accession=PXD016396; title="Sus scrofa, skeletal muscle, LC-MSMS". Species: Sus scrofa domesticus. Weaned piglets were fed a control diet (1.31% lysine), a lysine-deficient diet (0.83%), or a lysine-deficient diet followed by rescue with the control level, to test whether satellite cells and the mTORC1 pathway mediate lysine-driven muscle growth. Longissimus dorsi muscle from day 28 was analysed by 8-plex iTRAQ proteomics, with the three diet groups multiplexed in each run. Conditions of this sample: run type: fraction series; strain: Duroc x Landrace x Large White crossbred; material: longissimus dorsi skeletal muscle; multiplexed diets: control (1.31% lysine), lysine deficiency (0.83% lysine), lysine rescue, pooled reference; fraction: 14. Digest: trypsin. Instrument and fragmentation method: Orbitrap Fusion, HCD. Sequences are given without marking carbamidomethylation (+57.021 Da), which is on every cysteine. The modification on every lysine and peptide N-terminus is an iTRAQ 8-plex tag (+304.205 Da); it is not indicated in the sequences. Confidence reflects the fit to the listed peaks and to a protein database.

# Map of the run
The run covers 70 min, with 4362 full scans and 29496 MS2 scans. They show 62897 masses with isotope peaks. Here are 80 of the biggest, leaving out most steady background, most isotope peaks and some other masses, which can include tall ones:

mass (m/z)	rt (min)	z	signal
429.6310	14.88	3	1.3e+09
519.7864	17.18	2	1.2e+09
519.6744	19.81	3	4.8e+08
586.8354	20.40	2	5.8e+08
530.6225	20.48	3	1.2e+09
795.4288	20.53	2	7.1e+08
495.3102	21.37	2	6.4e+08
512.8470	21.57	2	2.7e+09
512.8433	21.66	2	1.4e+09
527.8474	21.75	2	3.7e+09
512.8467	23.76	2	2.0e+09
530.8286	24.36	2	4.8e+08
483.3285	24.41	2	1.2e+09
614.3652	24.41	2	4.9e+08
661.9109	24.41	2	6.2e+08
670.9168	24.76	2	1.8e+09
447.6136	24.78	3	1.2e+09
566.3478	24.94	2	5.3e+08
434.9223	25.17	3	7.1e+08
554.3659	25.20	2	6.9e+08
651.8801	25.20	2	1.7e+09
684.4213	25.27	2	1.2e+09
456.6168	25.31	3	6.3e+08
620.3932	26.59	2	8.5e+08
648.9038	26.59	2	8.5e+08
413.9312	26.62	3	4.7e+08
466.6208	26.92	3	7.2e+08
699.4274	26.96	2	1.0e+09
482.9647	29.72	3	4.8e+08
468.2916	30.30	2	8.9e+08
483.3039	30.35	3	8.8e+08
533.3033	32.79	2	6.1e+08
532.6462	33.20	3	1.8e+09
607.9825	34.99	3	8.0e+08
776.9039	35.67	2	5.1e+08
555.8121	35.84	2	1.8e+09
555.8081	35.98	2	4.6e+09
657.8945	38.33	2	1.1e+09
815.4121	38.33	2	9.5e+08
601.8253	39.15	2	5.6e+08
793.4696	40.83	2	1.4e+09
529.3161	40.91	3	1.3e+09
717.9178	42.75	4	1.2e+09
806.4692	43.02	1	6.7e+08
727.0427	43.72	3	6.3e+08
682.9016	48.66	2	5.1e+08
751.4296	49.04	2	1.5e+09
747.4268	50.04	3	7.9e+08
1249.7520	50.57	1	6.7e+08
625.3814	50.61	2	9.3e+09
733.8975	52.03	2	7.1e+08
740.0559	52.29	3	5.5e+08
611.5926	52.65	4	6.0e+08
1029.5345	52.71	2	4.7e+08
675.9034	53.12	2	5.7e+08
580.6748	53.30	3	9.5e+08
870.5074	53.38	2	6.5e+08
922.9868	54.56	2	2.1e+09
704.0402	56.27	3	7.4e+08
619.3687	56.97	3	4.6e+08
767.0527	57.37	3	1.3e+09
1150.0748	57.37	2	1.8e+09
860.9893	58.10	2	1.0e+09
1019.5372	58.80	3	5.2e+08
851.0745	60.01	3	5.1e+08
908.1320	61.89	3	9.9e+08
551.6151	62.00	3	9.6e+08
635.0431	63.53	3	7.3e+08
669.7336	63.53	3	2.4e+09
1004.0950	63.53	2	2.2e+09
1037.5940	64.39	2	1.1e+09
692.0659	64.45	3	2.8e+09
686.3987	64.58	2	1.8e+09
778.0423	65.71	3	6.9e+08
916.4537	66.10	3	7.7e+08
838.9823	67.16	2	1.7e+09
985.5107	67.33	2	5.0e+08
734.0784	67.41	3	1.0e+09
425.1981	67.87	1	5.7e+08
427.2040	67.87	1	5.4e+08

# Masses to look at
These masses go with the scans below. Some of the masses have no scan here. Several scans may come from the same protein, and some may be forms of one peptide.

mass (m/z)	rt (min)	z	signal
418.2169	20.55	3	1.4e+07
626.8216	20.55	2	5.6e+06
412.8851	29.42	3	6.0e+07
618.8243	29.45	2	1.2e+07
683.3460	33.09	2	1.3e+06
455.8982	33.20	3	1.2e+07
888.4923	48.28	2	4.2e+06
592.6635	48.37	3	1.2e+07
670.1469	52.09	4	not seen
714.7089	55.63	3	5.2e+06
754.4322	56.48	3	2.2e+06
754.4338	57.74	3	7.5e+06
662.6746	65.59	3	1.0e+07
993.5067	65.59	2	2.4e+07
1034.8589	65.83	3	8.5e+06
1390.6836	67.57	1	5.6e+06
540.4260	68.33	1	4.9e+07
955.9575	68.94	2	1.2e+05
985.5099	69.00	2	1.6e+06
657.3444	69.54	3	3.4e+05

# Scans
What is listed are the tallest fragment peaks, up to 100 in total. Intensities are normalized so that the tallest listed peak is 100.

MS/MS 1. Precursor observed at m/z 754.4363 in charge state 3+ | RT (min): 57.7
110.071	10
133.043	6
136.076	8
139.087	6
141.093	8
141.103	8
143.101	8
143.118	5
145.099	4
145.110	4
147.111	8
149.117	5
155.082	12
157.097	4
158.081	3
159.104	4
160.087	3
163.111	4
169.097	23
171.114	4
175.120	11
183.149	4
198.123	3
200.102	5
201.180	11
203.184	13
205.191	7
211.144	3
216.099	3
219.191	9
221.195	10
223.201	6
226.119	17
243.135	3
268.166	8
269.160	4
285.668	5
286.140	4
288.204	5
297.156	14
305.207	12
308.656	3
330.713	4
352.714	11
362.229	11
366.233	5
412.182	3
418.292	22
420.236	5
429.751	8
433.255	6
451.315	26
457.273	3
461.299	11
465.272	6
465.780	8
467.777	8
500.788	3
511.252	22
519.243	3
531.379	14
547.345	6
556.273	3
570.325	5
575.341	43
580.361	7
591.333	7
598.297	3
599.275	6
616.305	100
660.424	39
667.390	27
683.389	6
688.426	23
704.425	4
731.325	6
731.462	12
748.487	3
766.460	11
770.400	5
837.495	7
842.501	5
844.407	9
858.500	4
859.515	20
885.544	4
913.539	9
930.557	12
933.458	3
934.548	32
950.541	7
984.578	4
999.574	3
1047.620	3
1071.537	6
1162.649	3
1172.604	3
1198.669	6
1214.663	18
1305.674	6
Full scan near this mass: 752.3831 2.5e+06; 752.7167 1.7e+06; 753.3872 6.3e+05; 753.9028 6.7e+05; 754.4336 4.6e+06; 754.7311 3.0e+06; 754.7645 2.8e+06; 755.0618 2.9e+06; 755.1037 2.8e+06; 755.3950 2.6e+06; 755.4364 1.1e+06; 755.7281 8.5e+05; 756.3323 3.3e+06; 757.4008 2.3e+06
Call: no confident match

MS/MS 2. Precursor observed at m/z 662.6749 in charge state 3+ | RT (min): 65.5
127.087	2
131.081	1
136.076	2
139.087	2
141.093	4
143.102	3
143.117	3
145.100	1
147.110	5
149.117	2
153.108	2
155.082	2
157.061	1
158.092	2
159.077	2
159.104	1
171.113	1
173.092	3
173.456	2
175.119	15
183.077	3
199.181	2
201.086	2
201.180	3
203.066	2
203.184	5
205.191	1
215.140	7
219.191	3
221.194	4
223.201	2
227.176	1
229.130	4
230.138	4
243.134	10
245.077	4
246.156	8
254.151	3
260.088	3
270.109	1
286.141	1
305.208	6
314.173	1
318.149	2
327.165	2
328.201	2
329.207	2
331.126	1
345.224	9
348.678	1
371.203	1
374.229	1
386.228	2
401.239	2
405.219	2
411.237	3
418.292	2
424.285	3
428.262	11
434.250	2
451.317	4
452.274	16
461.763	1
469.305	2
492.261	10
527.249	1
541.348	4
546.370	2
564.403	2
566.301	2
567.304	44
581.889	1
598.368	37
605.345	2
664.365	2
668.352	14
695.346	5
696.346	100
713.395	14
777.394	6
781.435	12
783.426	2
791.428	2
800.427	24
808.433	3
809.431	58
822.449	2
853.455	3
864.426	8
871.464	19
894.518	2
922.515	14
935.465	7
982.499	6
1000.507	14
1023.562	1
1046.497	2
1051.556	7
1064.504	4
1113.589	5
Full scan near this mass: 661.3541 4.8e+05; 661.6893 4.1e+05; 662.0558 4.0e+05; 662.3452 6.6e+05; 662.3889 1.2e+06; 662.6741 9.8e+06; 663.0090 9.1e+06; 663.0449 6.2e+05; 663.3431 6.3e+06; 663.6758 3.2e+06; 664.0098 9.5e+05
Call: FDEILEASDGIM(ox)VAR
Conf.: 0.99
Protein: Multifunctional fusion protein (PKM, A0A8D0Y5R0)
Fragment matches: 131.081 is int(AS-CO), 143.117 is int(GI-CO), 158.092 is y1-NH3, 159.077 is int(AS), 171.113 is int(GI), 173.092 is int(EA-CO), 175.119 is y1, 183.077 is int(EA-H2O), 199.181 is int(IL-CO), 201.086 is int(EA), 203.066 is int(SD), 215.140 is int(EI-CO), 227.176 is int(IL), 229.130 is y2-NH3, 243.134 is int(EI), 245.077 is int(DE), 246.156 is y2, 260.088 is int(SDG), 286.141 is int(DGI), 314.173 is int(LEA), 318.149 is int(GIM(ox)), 328.201 is y3-NH3, 331.126 is int(ASDG), 345.224 is y3, 424.285 is a1, 428.262 is y4-CH4SO, 452.274 is b1, 492.261 is y4, 541.348 is y5-CH4SO, 567.304 is b2, 598.368 is y6-CH4SO, 605.345 is y5, 668.352 is a3, 696.346 is b3, 713.395 is y7-CH4SO, 777.394 is y7, 781.435 is a4, 791.428 is b4-H2O, 800.427 is y8-CH4SO, 809.431 is b4, 864.426 is y8, 871.464 is y9-CH4SO, 894.518 is a5, 922.515 is b5, 935.465 is y9, 1000.507 is y10-CH4SO, 1023.562 is a6, 1046.497 is y10-H2O, 1051.556 is b6, 1064.504 is y10, 1113.589 is y11-CH4SO

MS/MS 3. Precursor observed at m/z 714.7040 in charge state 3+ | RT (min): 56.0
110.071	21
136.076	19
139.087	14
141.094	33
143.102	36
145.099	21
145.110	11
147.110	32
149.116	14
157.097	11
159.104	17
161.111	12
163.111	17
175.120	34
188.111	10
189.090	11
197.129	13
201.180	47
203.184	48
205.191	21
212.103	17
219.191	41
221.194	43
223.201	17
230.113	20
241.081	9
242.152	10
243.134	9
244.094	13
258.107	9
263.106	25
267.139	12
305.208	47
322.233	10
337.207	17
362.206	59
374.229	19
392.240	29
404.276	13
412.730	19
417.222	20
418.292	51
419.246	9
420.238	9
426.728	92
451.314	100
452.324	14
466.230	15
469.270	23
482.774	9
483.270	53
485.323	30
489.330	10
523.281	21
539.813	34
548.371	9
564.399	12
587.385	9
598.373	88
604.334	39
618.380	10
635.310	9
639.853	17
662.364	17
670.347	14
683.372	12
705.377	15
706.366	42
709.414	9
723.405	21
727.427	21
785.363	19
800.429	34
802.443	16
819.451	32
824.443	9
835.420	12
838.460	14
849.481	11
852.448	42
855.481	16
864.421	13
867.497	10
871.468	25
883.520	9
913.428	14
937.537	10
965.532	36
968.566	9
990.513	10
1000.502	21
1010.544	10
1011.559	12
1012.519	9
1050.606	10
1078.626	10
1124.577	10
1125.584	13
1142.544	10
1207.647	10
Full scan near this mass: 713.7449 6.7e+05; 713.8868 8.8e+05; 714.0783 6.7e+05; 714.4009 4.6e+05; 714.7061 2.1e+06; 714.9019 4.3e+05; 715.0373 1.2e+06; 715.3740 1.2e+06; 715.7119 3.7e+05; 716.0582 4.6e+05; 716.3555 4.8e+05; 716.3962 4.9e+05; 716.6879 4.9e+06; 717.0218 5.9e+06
Against scan 2, the neutral mass is about 156.09 Da heavier. Shared peaks include scan 2's y1 and y8. Shifted by that mass: scan 2's b2 to 723.405 (b3 here), b3 to 852.448 (b4 here), b4 to 965.532 (b5 here), b5 to 1078.626 (b6 here), b6 to 1207.647 (b7 here).
Call: RFDEILEASDGIM(ox)VAR
Conf.: 0.99
Protein: Multifunctional fusion protein (PKM, A0A8D0Y5R0)
Fragment matches: 175.120 is y1, 362.206 is b3++, 426.728 is b4++, 483.270 is b5++, 539.813 is b6++, 604.334 is b7++, 639.853 is b8++, 662.364 is y6, 683.372 is b9++, 723.405 is b3, 800.429 is y8-CH4SO, 835.420 is b4-NH3, 852.448 is b4, 864.421 is y8, 937.537 is a5, 965.532 is b5, 1000.502 is y10-CH4SO, 1078.626 is b6, 1207.647 is b7

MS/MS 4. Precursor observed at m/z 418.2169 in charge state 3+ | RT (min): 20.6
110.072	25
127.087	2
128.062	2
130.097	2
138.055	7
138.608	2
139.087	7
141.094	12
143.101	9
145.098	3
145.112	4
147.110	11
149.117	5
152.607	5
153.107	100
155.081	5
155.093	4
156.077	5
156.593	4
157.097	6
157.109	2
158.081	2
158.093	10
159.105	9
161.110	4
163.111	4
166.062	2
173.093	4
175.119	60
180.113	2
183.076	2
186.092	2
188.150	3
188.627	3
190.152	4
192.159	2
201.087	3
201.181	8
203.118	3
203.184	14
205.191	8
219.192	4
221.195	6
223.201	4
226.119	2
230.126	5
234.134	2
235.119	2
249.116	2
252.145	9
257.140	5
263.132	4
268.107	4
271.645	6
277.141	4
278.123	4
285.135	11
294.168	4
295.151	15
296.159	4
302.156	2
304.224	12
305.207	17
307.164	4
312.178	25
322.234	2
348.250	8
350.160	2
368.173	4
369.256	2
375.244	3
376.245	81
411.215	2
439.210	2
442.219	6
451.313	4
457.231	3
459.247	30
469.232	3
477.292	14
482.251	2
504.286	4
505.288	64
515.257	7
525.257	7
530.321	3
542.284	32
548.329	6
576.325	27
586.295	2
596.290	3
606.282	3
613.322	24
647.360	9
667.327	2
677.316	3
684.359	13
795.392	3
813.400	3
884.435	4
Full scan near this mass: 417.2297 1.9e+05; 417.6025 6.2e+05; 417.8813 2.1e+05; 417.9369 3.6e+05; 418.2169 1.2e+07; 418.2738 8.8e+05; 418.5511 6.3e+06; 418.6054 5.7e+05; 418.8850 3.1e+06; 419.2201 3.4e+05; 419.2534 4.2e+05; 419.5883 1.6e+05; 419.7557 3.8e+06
Call: AEAAM(ox)FHR
Conf.: 0.99
Protein: Multifunctional fusion protein (PKM, A0A8D0Y5R0)
Fragment matches: 110.072 is Imm-H, 156.593 is y2++, 157.109 is y1-H2O, 158.093 is y1-NH3, 173.093 is int(EA-CO), 175.119 is y1, 183.076 is int(EA-H2O), 201.087 is int(EA), 230.126 is y3++, 257.140 is int(FH-CO), 285.135 is int(FH), 294.168 is y2-H2O, 295.151 is y2-NH3, 312.178 is y2, 348.250 is a1, 376.245 is b1, 439.210 is y7++, 442.219 is y3-NH3, 459.247 is y3, 477.292 is a2, 505.288 is b2, 542.284 is y4-CH4SO, 548.329 is a3, 576.325 is b3, 606.282 is y4, 613.322 is y5-CH4SO, 647.360 is b4, 677.316 is y5, 684.359 is y6-CH4SO, 813.400 is y7-CH4SO

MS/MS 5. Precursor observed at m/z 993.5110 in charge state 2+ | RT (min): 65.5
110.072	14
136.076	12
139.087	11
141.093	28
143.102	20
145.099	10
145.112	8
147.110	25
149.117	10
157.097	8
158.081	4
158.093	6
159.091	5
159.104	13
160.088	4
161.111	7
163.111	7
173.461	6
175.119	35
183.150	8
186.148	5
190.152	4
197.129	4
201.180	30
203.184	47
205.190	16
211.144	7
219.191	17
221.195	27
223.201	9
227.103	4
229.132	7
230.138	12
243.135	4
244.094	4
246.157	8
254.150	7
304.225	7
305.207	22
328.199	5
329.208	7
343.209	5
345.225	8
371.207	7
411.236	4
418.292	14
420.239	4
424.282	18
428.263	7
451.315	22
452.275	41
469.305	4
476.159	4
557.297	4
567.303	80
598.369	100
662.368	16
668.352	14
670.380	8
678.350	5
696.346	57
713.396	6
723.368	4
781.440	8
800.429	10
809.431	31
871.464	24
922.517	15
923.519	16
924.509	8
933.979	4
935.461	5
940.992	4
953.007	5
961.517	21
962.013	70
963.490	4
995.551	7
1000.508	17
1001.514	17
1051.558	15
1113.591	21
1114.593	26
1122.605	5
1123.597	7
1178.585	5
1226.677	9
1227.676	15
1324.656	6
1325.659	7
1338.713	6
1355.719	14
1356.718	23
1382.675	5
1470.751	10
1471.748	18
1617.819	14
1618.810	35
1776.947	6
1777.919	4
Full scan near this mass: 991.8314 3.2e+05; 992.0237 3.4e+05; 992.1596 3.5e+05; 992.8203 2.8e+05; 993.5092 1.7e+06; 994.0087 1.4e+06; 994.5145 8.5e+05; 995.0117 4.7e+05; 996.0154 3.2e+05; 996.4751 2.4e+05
The same neutral mass as scan 2, in a different charge state and at about the same time. Shared peaks include that scan's b3, b4, b5, b6, y1, y2, y3 and y9.
Call: FDEILEASDGIM(ox)VAR
Conf.: 0.99
Protein: Multifunctional fusion protein (PKM, A0A8D0Y5R0)
Fragment matches: 158.093 is y1-NH3, 175.119 is y1, 229.132 is y2-NH3, 246.157 is y2, 328.199 is y3-NH3, 345.225 is y3, 424.282 is a1, 428.263 is y4-CH4SO, 452.275 is b1, 567.303 is b2, 598.369 is y6-CH4SO, 662.368 is y6, 668.352 is a3, 678.350 is b3-H2O, 696.346 is b3, 713.396 is y7-CH4SO, 781.440 is a4, 800.429 is y8-CH4SO, 809.431 is b4, 871.464 is y9-CH4SO, 922.517 is b5, 923.519 is b5 isotope, 935.461 is y9, 961.517 is prec-CH4SO++, 1000.508 is y10-CH4SO, 1001.514 is y10-CH4SO isotope, 1051.558 is b6, 1113.591 is y11-CH4SO, 1114.593 is y11-CH4SO isotope, 1122.605 is b7, 1226.677 is y12-CH4SO, 1324.656 is b9, 1325.659 is b9 isotope, 1355.719 is y13-CH4SO, 1470.751 is y14-CH4SO, 1471.748 is y14-CH4SO isotope

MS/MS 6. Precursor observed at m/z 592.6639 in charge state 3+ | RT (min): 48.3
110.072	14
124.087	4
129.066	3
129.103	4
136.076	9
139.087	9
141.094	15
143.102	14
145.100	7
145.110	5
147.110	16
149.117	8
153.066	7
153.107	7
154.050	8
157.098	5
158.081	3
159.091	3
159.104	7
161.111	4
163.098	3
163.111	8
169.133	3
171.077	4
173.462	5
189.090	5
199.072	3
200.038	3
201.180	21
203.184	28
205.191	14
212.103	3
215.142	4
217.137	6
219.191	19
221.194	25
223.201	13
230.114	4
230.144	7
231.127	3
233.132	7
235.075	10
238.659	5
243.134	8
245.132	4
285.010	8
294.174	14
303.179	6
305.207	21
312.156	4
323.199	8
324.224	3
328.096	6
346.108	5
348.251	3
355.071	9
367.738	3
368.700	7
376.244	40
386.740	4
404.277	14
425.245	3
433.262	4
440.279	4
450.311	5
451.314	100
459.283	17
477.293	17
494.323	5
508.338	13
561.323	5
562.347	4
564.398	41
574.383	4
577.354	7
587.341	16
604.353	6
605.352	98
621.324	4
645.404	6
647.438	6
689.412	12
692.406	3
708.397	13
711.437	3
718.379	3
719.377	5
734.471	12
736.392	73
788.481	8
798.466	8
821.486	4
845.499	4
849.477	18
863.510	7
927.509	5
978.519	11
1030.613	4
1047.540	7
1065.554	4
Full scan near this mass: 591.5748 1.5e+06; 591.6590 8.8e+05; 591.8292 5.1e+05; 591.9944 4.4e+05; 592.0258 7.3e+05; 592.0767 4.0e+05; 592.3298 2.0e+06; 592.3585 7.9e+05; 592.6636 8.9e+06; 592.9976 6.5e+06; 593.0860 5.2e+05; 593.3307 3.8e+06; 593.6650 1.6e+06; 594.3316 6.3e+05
Call: ATQMLESM(ox)IK
Conf.: 0.99
Protein: Multifunctional fusion protein (PKM, A0A8D0Y5R0)
Fragment matches: 212.103 is int(TQ-H2O), 217.137 is int(ML-CO), 230.114 is int(TQ), 235.075 is int(SM(ox)), 243.134 is int(LE), 245.132 is int(ML), 348.251 is a1, 376.244 is b1, 451.314 is y1, 459.283 is b2-H2O, 477.293 is b2, 564.398 is y2, 577.354 is a3, 587.341 is b3-H2O, 605.352 is b3, 647.438 is y3-CH4SO, 708.397 is a4, 711.437 is y3, 718.379 is b4-H2O, 734.471 is y4-CH4SO, 736.392 is b4, 798.466 is y4, 821.486 is a5, 849.477 is b5, 863.510 is y5-CH4SO, 927.509 is y5, 978.519 is b6, 1047.540 is b7-H2O, 1065.554 is b7

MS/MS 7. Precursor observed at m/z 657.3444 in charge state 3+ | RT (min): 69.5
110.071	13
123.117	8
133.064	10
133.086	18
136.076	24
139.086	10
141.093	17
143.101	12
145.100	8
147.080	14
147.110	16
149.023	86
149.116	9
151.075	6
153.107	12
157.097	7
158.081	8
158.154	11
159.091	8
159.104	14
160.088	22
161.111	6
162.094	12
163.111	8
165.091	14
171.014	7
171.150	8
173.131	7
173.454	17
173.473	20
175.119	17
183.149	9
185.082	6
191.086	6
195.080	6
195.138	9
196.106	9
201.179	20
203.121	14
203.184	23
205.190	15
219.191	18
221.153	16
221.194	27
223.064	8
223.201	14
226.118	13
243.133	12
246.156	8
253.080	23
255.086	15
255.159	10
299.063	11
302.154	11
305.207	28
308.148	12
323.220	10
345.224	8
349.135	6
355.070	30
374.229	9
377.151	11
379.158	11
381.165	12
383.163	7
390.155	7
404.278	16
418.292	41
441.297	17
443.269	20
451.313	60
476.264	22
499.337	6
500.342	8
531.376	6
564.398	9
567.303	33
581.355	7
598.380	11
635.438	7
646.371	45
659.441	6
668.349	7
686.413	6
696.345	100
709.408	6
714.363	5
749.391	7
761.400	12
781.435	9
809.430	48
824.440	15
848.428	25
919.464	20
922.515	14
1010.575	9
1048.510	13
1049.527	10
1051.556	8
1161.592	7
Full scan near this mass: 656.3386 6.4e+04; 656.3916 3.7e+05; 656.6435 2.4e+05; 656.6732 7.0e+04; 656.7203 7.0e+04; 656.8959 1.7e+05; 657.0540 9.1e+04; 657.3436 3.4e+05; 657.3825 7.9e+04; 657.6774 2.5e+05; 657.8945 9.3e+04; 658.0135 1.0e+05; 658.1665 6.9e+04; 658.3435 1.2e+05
Against scan 2, the neutral mass is about 15.99 Da lighter. Shared peaks include that scan's b2, b3, b4, b5, b6, y1, y2 and y3. Shifted by that mass: scan 2's y4 to 476.264, y7 to 761.400, y8 to 848.428, y9 to 919.464, y10 to 1048.510.
Call: FDEILEASDGIMVAR
Conf.: 0.99
Protein: Multifunctional fusion protein (PKM, A0A8D0Y5R0)
Fragment matches: 175.119 is y1, 246.156 is y2, 302.154 is int(GIM), 345.224 is y3, 476.264 is y4, 567.303 is b2, 646.371 is y6, 668.349 is a3, 696.345 is b3, 761.400 is y7, 781.435 is a4, 809.430 is b4, 848.428 is y8, 919.464 is y9, 922.515 is b5, 1048.510 is y10, 1051.556 is b6, 1161.592 is y11

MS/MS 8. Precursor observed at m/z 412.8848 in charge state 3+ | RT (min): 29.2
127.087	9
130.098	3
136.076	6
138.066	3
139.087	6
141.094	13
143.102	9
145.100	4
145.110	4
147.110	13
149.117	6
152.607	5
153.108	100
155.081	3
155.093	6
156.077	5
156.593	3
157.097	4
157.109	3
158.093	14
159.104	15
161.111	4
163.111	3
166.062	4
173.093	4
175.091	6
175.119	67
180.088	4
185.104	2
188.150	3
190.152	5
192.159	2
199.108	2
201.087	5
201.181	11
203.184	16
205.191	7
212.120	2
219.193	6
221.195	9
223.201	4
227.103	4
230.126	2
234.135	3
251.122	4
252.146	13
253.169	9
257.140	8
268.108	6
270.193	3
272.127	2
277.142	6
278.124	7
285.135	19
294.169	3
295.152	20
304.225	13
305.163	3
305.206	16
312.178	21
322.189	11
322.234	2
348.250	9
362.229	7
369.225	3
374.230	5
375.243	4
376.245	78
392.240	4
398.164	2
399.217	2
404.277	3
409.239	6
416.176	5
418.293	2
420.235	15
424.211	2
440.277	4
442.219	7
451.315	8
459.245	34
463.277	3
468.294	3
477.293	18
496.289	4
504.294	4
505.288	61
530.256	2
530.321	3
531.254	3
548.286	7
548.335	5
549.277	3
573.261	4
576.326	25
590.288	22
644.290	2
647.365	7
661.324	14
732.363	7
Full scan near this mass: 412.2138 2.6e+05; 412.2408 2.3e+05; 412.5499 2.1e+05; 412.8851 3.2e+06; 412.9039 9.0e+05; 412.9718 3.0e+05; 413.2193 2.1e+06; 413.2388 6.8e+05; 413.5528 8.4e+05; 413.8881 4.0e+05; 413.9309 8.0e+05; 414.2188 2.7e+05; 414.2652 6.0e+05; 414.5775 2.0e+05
Against scan 4, the neutral mass is about 16.00 Da lighter. The peaks in common include that scan's b2, b3, b4, y1, y2, y2++, y3 and y3++. Moved by the same mass: scan 4's y4 to 590.288, y5 to 661.324.
Call: AEAAMFHR
Conf.: 0.99
Protein: Multifunctional fusion protein (PKM, A0A8D0Y5R0)
Fragment matches: 156.593 is y2++, 157.109 is y1-H2O, 158.093 is y1-NH3, 173.093 is int(EA-CO), 175.119 is y1, 201.087 is int(EA), 230.126 is y3++, 257.140 is int(FH-CO), 285.135 is int(FH), 294.169 is y2-H2O, 295.152 is y2-NH3, 312.178 is y2, 348.250 is a1, 376.245 is b1, 416.176 is int(MFH), 442.219 is y3-NH3, 459.245 is y3, 477.293 is a2, 505.288 is b2, 548.335 is a3, 573.261 is y4-NH3, 576.326 is b3, 590.288 is y4, 644.290 is y5-NH3, 647.365 is b4, 661.324 is y5, 732.363 is y6

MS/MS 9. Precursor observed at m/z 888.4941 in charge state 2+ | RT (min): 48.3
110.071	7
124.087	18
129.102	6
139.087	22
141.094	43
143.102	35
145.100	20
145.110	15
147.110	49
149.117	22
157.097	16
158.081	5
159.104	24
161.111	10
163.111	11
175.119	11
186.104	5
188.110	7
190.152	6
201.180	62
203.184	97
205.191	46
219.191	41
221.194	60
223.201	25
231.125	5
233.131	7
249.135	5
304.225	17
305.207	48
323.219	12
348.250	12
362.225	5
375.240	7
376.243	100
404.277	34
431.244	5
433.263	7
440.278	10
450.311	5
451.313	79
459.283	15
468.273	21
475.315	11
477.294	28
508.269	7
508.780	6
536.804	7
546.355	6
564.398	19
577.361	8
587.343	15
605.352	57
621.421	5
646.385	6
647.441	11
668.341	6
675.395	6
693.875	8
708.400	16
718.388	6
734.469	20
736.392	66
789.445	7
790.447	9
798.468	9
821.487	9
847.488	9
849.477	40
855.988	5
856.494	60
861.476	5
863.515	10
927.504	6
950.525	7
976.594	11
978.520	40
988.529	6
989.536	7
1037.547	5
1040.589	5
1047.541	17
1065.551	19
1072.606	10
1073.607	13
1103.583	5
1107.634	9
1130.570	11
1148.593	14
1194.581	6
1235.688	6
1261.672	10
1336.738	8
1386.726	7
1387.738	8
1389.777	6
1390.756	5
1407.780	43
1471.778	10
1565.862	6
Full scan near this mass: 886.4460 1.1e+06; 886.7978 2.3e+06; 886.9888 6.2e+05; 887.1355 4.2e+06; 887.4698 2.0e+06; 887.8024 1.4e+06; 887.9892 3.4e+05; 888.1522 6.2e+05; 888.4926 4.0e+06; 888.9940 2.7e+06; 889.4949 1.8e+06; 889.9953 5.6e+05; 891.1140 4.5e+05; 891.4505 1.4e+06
The same neutral mass as scan 6, in a different charge state and at about the same time. Shared peaks include scan 6's b4, b5, b6, b7, y1, y2, y4 and y5.
Call: ATQMLESM(ox)IK
Conf.: 0.99
Protein: Multifunctional fusion protein (PKM, A0A8D0Y5R0)
Fragment matches: 348.250 is a1, 376.243 is b1, 451.313 is y1, 459.283 is b2-H2O, 477.294 is b2, 564.398 is y2, 577.361 is a3, 587.343 is b3-H2O, 605.352 is b3, 708.400 is a4, 718.388 is b4-H2O, 734.469 is y4-CH4SO, 736.392 is b4, 798.468 is y4, 849.477 is b5, 856.494 is prec-CH4SO++, 927.504 is y5, 950.525 is a6, 976.594 is y6-CH4SO, 978.520 is b6, 1037.547 is a7, 1040.589 is y6, 1047.541 is b7-H2O, 1065.551 is b7, 1107.634 is y7-CH4SO, 1194.581 is b8-H2O, 1235.688 is y8-CH4SO, 1261.672 is b9-CH4SO, 1336.738 is y9-CH4SO

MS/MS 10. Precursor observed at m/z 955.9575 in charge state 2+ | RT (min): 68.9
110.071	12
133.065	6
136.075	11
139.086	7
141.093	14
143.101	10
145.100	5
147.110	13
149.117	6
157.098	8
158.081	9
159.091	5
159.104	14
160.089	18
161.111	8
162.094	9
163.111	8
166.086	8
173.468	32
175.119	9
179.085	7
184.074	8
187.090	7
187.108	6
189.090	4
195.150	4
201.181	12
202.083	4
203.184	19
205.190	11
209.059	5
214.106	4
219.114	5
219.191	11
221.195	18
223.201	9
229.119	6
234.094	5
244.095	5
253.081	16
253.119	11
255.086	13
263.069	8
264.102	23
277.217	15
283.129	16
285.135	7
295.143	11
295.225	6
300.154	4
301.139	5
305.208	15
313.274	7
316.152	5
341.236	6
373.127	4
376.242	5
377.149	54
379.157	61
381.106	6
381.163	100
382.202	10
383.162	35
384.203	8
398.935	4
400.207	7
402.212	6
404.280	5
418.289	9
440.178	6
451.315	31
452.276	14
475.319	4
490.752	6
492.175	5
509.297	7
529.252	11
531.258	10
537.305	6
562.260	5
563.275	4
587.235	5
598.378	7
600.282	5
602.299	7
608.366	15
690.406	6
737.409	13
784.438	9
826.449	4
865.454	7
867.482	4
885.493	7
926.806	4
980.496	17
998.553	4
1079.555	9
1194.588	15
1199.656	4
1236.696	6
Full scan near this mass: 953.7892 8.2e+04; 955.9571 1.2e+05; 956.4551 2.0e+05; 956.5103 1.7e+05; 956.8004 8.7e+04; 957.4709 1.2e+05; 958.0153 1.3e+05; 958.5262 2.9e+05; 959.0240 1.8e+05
Call: FGVEQDVDM(ox)VFASF
Conf.: 0.90
Protein: Multifunctional fusion protein (PKM, A0A8D0Y5R0)
Fragment matches: 166.086 is y1, 253.119 is y2, 452.276 is b1, 509.297 is b2, 608.366 is b3, 737.409 is b4, 865.454 is b5, 980.496 is b6, 1079.555 is b7, 1194.588 is b8

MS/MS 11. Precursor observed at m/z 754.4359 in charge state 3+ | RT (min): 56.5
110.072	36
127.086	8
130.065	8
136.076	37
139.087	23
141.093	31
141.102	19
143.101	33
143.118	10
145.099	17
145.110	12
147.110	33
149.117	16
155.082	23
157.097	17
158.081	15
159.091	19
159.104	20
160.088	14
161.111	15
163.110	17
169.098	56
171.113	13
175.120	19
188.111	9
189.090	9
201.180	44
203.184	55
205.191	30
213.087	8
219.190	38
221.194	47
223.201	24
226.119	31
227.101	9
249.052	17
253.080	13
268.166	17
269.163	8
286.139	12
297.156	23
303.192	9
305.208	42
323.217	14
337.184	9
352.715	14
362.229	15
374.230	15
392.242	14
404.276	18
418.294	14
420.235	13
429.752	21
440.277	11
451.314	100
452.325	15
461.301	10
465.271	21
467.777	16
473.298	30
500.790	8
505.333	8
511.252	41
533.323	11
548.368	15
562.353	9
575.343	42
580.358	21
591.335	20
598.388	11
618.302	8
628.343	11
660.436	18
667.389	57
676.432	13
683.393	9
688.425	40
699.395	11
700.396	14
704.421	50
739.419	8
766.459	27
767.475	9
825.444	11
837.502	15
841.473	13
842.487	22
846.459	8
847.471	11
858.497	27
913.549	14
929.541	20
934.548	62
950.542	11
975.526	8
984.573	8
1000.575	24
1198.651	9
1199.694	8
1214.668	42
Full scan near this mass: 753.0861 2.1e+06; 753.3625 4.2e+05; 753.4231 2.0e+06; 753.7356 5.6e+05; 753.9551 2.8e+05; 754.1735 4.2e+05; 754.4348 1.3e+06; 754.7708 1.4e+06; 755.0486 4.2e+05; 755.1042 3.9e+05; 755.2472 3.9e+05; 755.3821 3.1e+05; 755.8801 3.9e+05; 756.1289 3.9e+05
Call: GVNLP(ox)GAAVDLPAVSEK
Conf.: 0.60
Protein: Multifunctional fusion protein (PKM, A0A8D0Y5R0), if the peptide is right
Fragment matches: 268.166 is int(PAV), 286.139 is int(AVD), 362.229 is b1, 451.314 is y1, 461.301 is b2, 467.777 is y6++, 562.353 is y2-H2O, 575.343 is b3, 580.358 is y2, 660.436 is a4, 667.389 is y3, 688.425 is b4, 766.459 is y4, 837.502 is y5, 841.473 is b6-NH3, 858.497 is b6, 929.541 is b7, 934.548 is y6, 950.542 is y16++, 1000.575 is b8, 1214.668 is b10

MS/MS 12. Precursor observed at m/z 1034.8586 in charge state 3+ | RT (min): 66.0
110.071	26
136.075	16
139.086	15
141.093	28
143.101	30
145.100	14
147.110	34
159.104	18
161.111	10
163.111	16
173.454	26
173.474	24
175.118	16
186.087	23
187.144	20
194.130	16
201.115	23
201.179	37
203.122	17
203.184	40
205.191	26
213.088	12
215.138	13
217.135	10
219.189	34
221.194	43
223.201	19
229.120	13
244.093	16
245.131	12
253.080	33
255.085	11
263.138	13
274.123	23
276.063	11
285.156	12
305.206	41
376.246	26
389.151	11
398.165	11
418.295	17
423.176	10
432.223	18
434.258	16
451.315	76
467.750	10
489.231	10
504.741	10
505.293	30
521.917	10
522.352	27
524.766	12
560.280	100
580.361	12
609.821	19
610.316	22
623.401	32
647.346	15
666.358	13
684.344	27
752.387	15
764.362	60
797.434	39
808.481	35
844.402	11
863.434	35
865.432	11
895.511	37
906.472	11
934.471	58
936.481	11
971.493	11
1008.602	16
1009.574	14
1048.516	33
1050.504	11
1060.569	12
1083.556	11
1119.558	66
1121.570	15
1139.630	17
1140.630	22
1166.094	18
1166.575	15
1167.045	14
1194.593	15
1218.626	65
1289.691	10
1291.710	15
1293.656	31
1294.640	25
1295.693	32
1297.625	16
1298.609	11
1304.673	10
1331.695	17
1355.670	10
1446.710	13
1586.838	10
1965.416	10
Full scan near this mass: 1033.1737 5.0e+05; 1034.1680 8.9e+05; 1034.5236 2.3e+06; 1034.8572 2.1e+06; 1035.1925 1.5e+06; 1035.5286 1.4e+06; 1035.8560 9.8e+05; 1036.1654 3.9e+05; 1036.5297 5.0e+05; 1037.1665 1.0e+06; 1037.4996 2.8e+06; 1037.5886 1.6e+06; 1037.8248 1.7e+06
Call: AEGSDVANAVLDGADCIMLSGETAK
Conf.: 0.99
Protein: Multifunctional fusion protein (PKM, A0A8D0Y5R0)
Fragment matches: 244.093 is int(DGA), 285.156 is int(VAN), 376.246 is b1, 451.315 is y1, 505.293 is b2, 522.352 is y2, 623.401 is y3, 764.362 is b5, 863.434 is b6, 906.472 is a7, 934.471 is b7, 1009.574 is y7, 1048.516 is b8, 1119.558 is b9, 1140.630 is y8, 1218.626 is b10, 1331.695 is b11, 1446.710 is b12

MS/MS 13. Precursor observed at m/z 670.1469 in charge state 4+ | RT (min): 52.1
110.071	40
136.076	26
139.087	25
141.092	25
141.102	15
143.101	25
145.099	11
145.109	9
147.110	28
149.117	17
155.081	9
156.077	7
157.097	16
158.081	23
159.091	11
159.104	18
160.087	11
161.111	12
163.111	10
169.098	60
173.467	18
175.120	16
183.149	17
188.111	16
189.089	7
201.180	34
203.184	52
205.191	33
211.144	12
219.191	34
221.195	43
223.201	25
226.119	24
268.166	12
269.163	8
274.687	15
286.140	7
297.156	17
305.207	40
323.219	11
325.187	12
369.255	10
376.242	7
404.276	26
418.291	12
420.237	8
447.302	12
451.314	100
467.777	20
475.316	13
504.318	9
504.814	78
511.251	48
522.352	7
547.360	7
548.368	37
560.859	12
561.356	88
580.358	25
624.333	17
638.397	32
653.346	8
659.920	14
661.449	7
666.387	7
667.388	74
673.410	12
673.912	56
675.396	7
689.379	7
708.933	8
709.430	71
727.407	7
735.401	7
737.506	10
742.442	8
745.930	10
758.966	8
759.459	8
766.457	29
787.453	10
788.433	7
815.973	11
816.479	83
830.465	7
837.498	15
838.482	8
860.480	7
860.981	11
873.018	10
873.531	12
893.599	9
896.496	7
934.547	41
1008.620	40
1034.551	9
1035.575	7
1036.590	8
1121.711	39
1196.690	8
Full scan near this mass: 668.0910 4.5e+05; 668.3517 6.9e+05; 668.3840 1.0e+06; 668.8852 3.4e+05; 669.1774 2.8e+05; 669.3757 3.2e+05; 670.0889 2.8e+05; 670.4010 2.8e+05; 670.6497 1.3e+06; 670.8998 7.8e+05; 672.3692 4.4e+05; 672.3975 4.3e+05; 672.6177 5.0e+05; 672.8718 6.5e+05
Call: KGVNLPGAAVDLPAVSEK
Conf.: 0.90
Protein: Multifunctional fusion protein (PKM, A0A8D0Y5R0)
Fragment matches: 325.187 is y3-H2O++, 369.255 is b1++, 447.302 is b3++, 451.314 is y1, 467.777 is y6++, 504.318 is b4++, 560.859 is b5++, 580.358 is y2, 667.388 is y3, 673.410 is b8++, 708.933 is b9++, 737.506 is b1, 766.457 is y4, 815.973 is b11++, 837.498 is y5, 893.599 is b3, 934.547 is y6

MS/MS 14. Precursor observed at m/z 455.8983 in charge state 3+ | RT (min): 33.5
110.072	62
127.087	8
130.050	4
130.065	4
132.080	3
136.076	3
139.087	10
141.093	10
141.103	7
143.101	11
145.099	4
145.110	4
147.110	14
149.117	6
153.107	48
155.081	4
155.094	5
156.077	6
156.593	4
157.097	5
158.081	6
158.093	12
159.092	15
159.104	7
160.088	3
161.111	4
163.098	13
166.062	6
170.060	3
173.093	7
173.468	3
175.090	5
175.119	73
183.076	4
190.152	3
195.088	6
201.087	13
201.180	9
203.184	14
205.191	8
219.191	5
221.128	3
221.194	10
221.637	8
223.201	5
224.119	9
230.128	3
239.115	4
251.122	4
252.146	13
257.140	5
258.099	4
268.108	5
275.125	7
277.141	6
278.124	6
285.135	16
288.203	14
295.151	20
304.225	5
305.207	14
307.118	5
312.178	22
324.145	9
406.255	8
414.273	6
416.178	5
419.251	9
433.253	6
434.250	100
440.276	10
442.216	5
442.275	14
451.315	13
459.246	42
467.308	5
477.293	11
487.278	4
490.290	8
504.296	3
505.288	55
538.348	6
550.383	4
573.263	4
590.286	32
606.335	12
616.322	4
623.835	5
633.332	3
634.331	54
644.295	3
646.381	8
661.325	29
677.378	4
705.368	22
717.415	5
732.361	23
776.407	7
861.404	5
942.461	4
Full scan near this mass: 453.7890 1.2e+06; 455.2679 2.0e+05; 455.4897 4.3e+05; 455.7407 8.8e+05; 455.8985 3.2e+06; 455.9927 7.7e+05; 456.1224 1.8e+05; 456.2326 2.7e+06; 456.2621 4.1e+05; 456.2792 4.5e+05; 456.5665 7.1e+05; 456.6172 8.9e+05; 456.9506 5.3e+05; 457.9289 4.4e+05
Compared with scan 8, the neutral mass is about 129.04 Da heavier. Recurring here: that scan's y1, y2, y2++, y3, y3++, y4, y5 and y6. Shifted by that mass: that scan's b1 to 505.288 (b2 here), b2 to 634.331 (b3 here), b3 to 705.368 (b4 here), b4 to 776.407 (b5 here).
Call: EAEAAMFHR
Conf.: 0.99
Protein: Multifunctional fusion protein (PKM, A0A8D0Y5R0)
Fragment matches: 110.072 is Imm-H, 156.593 is y2++, 158.093 is y1-NH3, 173.093 is int(AE-CO), 175.119 is y1, 183.076 is int(AE-H2O), 201.087 is int(AE), 230.128 is y3++, 257.140 is int(FH-CO), 285.135 is int(FH), 295.151 is y2-NH3, 312.178 is y2, 406.255 is a1, 416.178 is int(MFH), 434.250 is b1, 442.216 is y3-NH3, 459.246 is y3, 477.293 is a2, 487.278 is b2-H2O, 505.288 is b2, 573.263 is y4-NH3, 590.286 is y4, 606.335 is a3, 616.322 is b3-H2O, 634.331 is b3, 644.295 is y5-NH3, 661.325 is y5, 677.378 is a4, 705.368 is b4, 732.361 is y6, 776.407 is b5, 861.404 is y7

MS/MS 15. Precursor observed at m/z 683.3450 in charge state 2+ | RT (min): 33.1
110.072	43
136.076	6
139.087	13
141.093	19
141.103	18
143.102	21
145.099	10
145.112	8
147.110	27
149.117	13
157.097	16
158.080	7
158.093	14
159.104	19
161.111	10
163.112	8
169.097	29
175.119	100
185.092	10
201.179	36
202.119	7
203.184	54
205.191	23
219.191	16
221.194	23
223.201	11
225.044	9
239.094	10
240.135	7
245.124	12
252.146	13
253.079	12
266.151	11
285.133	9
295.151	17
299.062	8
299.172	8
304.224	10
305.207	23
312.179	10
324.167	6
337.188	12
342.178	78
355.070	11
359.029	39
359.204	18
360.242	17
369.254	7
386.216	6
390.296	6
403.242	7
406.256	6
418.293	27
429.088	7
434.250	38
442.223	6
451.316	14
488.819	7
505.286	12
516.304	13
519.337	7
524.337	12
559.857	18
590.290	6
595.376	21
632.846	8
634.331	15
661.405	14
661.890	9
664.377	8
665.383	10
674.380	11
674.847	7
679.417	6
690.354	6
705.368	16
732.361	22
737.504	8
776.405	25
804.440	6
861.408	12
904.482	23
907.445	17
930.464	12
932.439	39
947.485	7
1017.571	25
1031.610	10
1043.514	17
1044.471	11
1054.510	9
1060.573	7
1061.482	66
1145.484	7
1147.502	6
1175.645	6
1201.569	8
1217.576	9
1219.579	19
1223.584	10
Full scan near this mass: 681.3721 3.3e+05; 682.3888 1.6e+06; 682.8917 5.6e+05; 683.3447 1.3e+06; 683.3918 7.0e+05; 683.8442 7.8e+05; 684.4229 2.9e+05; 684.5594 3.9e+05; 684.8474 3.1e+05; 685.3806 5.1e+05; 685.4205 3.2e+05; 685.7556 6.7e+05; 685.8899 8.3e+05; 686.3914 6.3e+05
Same neutral mass as scan 14, at another charge and at about the same time. Shared peaks include scan 14's b3, b4, b5, y1, y2, y4, y6 and y7.
Call: EAEAAMFHR
Conf.: 0.99
Protein: Multifunctional fusion protein (PKM, A0A8D0Y5R0)
Fragment matches: 110.072 is Imm-H, 158.093 is y1-NH3, 175.119 is y1, 295.151 is y2-NH3, 312.179 is y2, 406.256 is a1, 434.250 is b1, 442.223 is y3-NH3, 505.286 is b2, 590.290 is y4, 634.331 is b3, 674.847 is prec-NH3++, 705.368 is b4, 732.361 is y6, 776.405 is b5, 861.408 is y7, 907.445 is b6, 932.439 is y8, 1054.510 is b7

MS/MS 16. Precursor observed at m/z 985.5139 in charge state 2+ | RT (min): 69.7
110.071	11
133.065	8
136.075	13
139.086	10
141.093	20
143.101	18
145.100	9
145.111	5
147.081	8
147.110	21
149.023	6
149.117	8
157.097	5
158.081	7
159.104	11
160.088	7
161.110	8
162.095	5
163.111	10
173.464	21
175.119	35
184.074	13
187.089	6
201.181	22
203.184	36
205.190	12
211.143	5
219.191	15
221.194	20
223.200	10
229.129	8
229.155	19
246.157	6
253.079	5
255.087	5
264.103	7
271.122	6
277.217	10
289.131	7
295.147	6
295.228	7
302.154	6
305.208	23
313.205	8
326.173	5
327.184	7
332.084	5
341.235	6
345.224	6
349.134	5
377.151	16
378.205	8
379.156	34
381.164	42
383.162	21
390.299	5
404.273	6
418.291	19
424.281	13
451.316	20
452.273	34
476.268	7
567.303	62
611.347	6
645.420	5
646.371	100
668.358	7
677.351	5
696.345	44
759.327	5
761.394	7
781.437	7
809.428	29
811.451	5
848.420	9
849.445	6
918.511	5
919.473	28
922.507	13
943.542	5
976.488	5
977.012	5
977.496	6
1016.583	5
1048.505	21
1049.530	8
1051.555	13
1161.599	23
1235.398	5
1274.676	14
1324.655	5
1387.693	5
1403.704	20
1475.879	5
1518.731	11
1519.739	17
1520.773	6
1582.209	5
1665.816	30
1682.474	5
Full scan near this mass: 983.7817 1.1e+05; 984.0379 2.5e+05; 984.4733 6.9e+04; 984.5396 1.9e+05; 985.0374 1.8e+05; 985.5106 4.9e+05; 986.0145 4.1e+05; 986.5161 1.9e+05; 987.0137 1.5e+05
Same neutral mass as scan 7, in a different charge state and at about the same time. The peaks in common include that scan's y3, y4, y6, y7, y8, y9, y10 and y11.
Call: FDEILEASDGIMVAR
Conf.: 0.99
Protein: Multifunctional fusion protein (PKM, A0A8D0Y5R0)
Fragment matches: 175.119 is y1, 229.129 is y2-NH3, 246.157 is y2, 302.154 is int(GIM), 345.224 is y3, 424.281 is a1, 452.273 is b1, 476.268 is y4, 567.303 is b2, 646.371 is y6, 668.358 is a3, 696.345 is b3, 761.394 is y7, 781.437 is a4, 809.428 is b4, 848.420 is y8, 919.473 is y9, 922.507 is b5, 977.012 is prec-NH3++, 1048.505 is y10, 1051.555 is b6, 1161.599 is y11, 1274.676 is y12, 1324.655 is b9, 1403.704 is y13, 1518.731 is y14, 1519.739 is y14 isotope

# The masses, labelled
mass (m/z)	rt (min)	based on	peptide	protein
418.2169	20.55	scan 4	AEAAM(ox)FHR	PKM
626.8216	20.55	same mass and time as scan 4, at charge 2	AEAAM(ox)FHR	PKM
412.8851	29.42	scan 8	AEAAMFHR	PKM
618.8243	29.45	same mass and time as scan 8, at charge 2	AEAAMFHR	PKM
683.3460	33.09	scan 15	EAEAAMFHR	PKM
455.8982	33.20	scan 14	EAEAAMFHR	PKM
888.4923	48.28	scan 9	ATQMLESM(ox)IK	PKM
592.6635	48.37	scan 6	ATQMLESM(ox)IK	PKM
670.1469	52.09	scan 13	KGVNLPGAAVDLPAVSEK	PKM
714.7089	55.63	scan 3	RFDEILEASDGIM(ox)VAR	PKM
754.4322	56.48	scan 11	GVNLP(ox)GAAVDLPAVSEK (uncertain)	PKM, if the peptide is right
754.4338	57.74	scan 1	no label	-
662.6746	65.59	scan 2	FDEILEASDGIM(ox)VAR	PKM
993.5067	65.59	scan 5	FDEILEASDGIM(ox)VAR	PKM
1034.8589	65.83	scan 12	AEGSDVANAVLDGADCIMLSGETAK	PKM
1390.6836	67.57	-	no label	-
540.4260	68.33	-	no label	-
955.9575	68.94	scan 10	FGVEQDVDM(ox)VFASF	PKM
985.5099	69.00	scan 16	FDEILEASDGIMVAR	PKM
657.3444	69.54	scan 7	FDEILEASDGIMVAR	PKM

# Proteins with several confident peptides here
- Scans 2, 3, 4, 5, 6, 7, 8, 9, 10, 12, 13, 14, 15 and 16: 8 peptides of Multifunctional fusion protein (PKM, A0A8D0Y5R0). These scans cover residues 813-830, 837-850, 885-900, 933-942, 949-973 and 990-998 of its 1137 residues. Scan 11 may belong here too.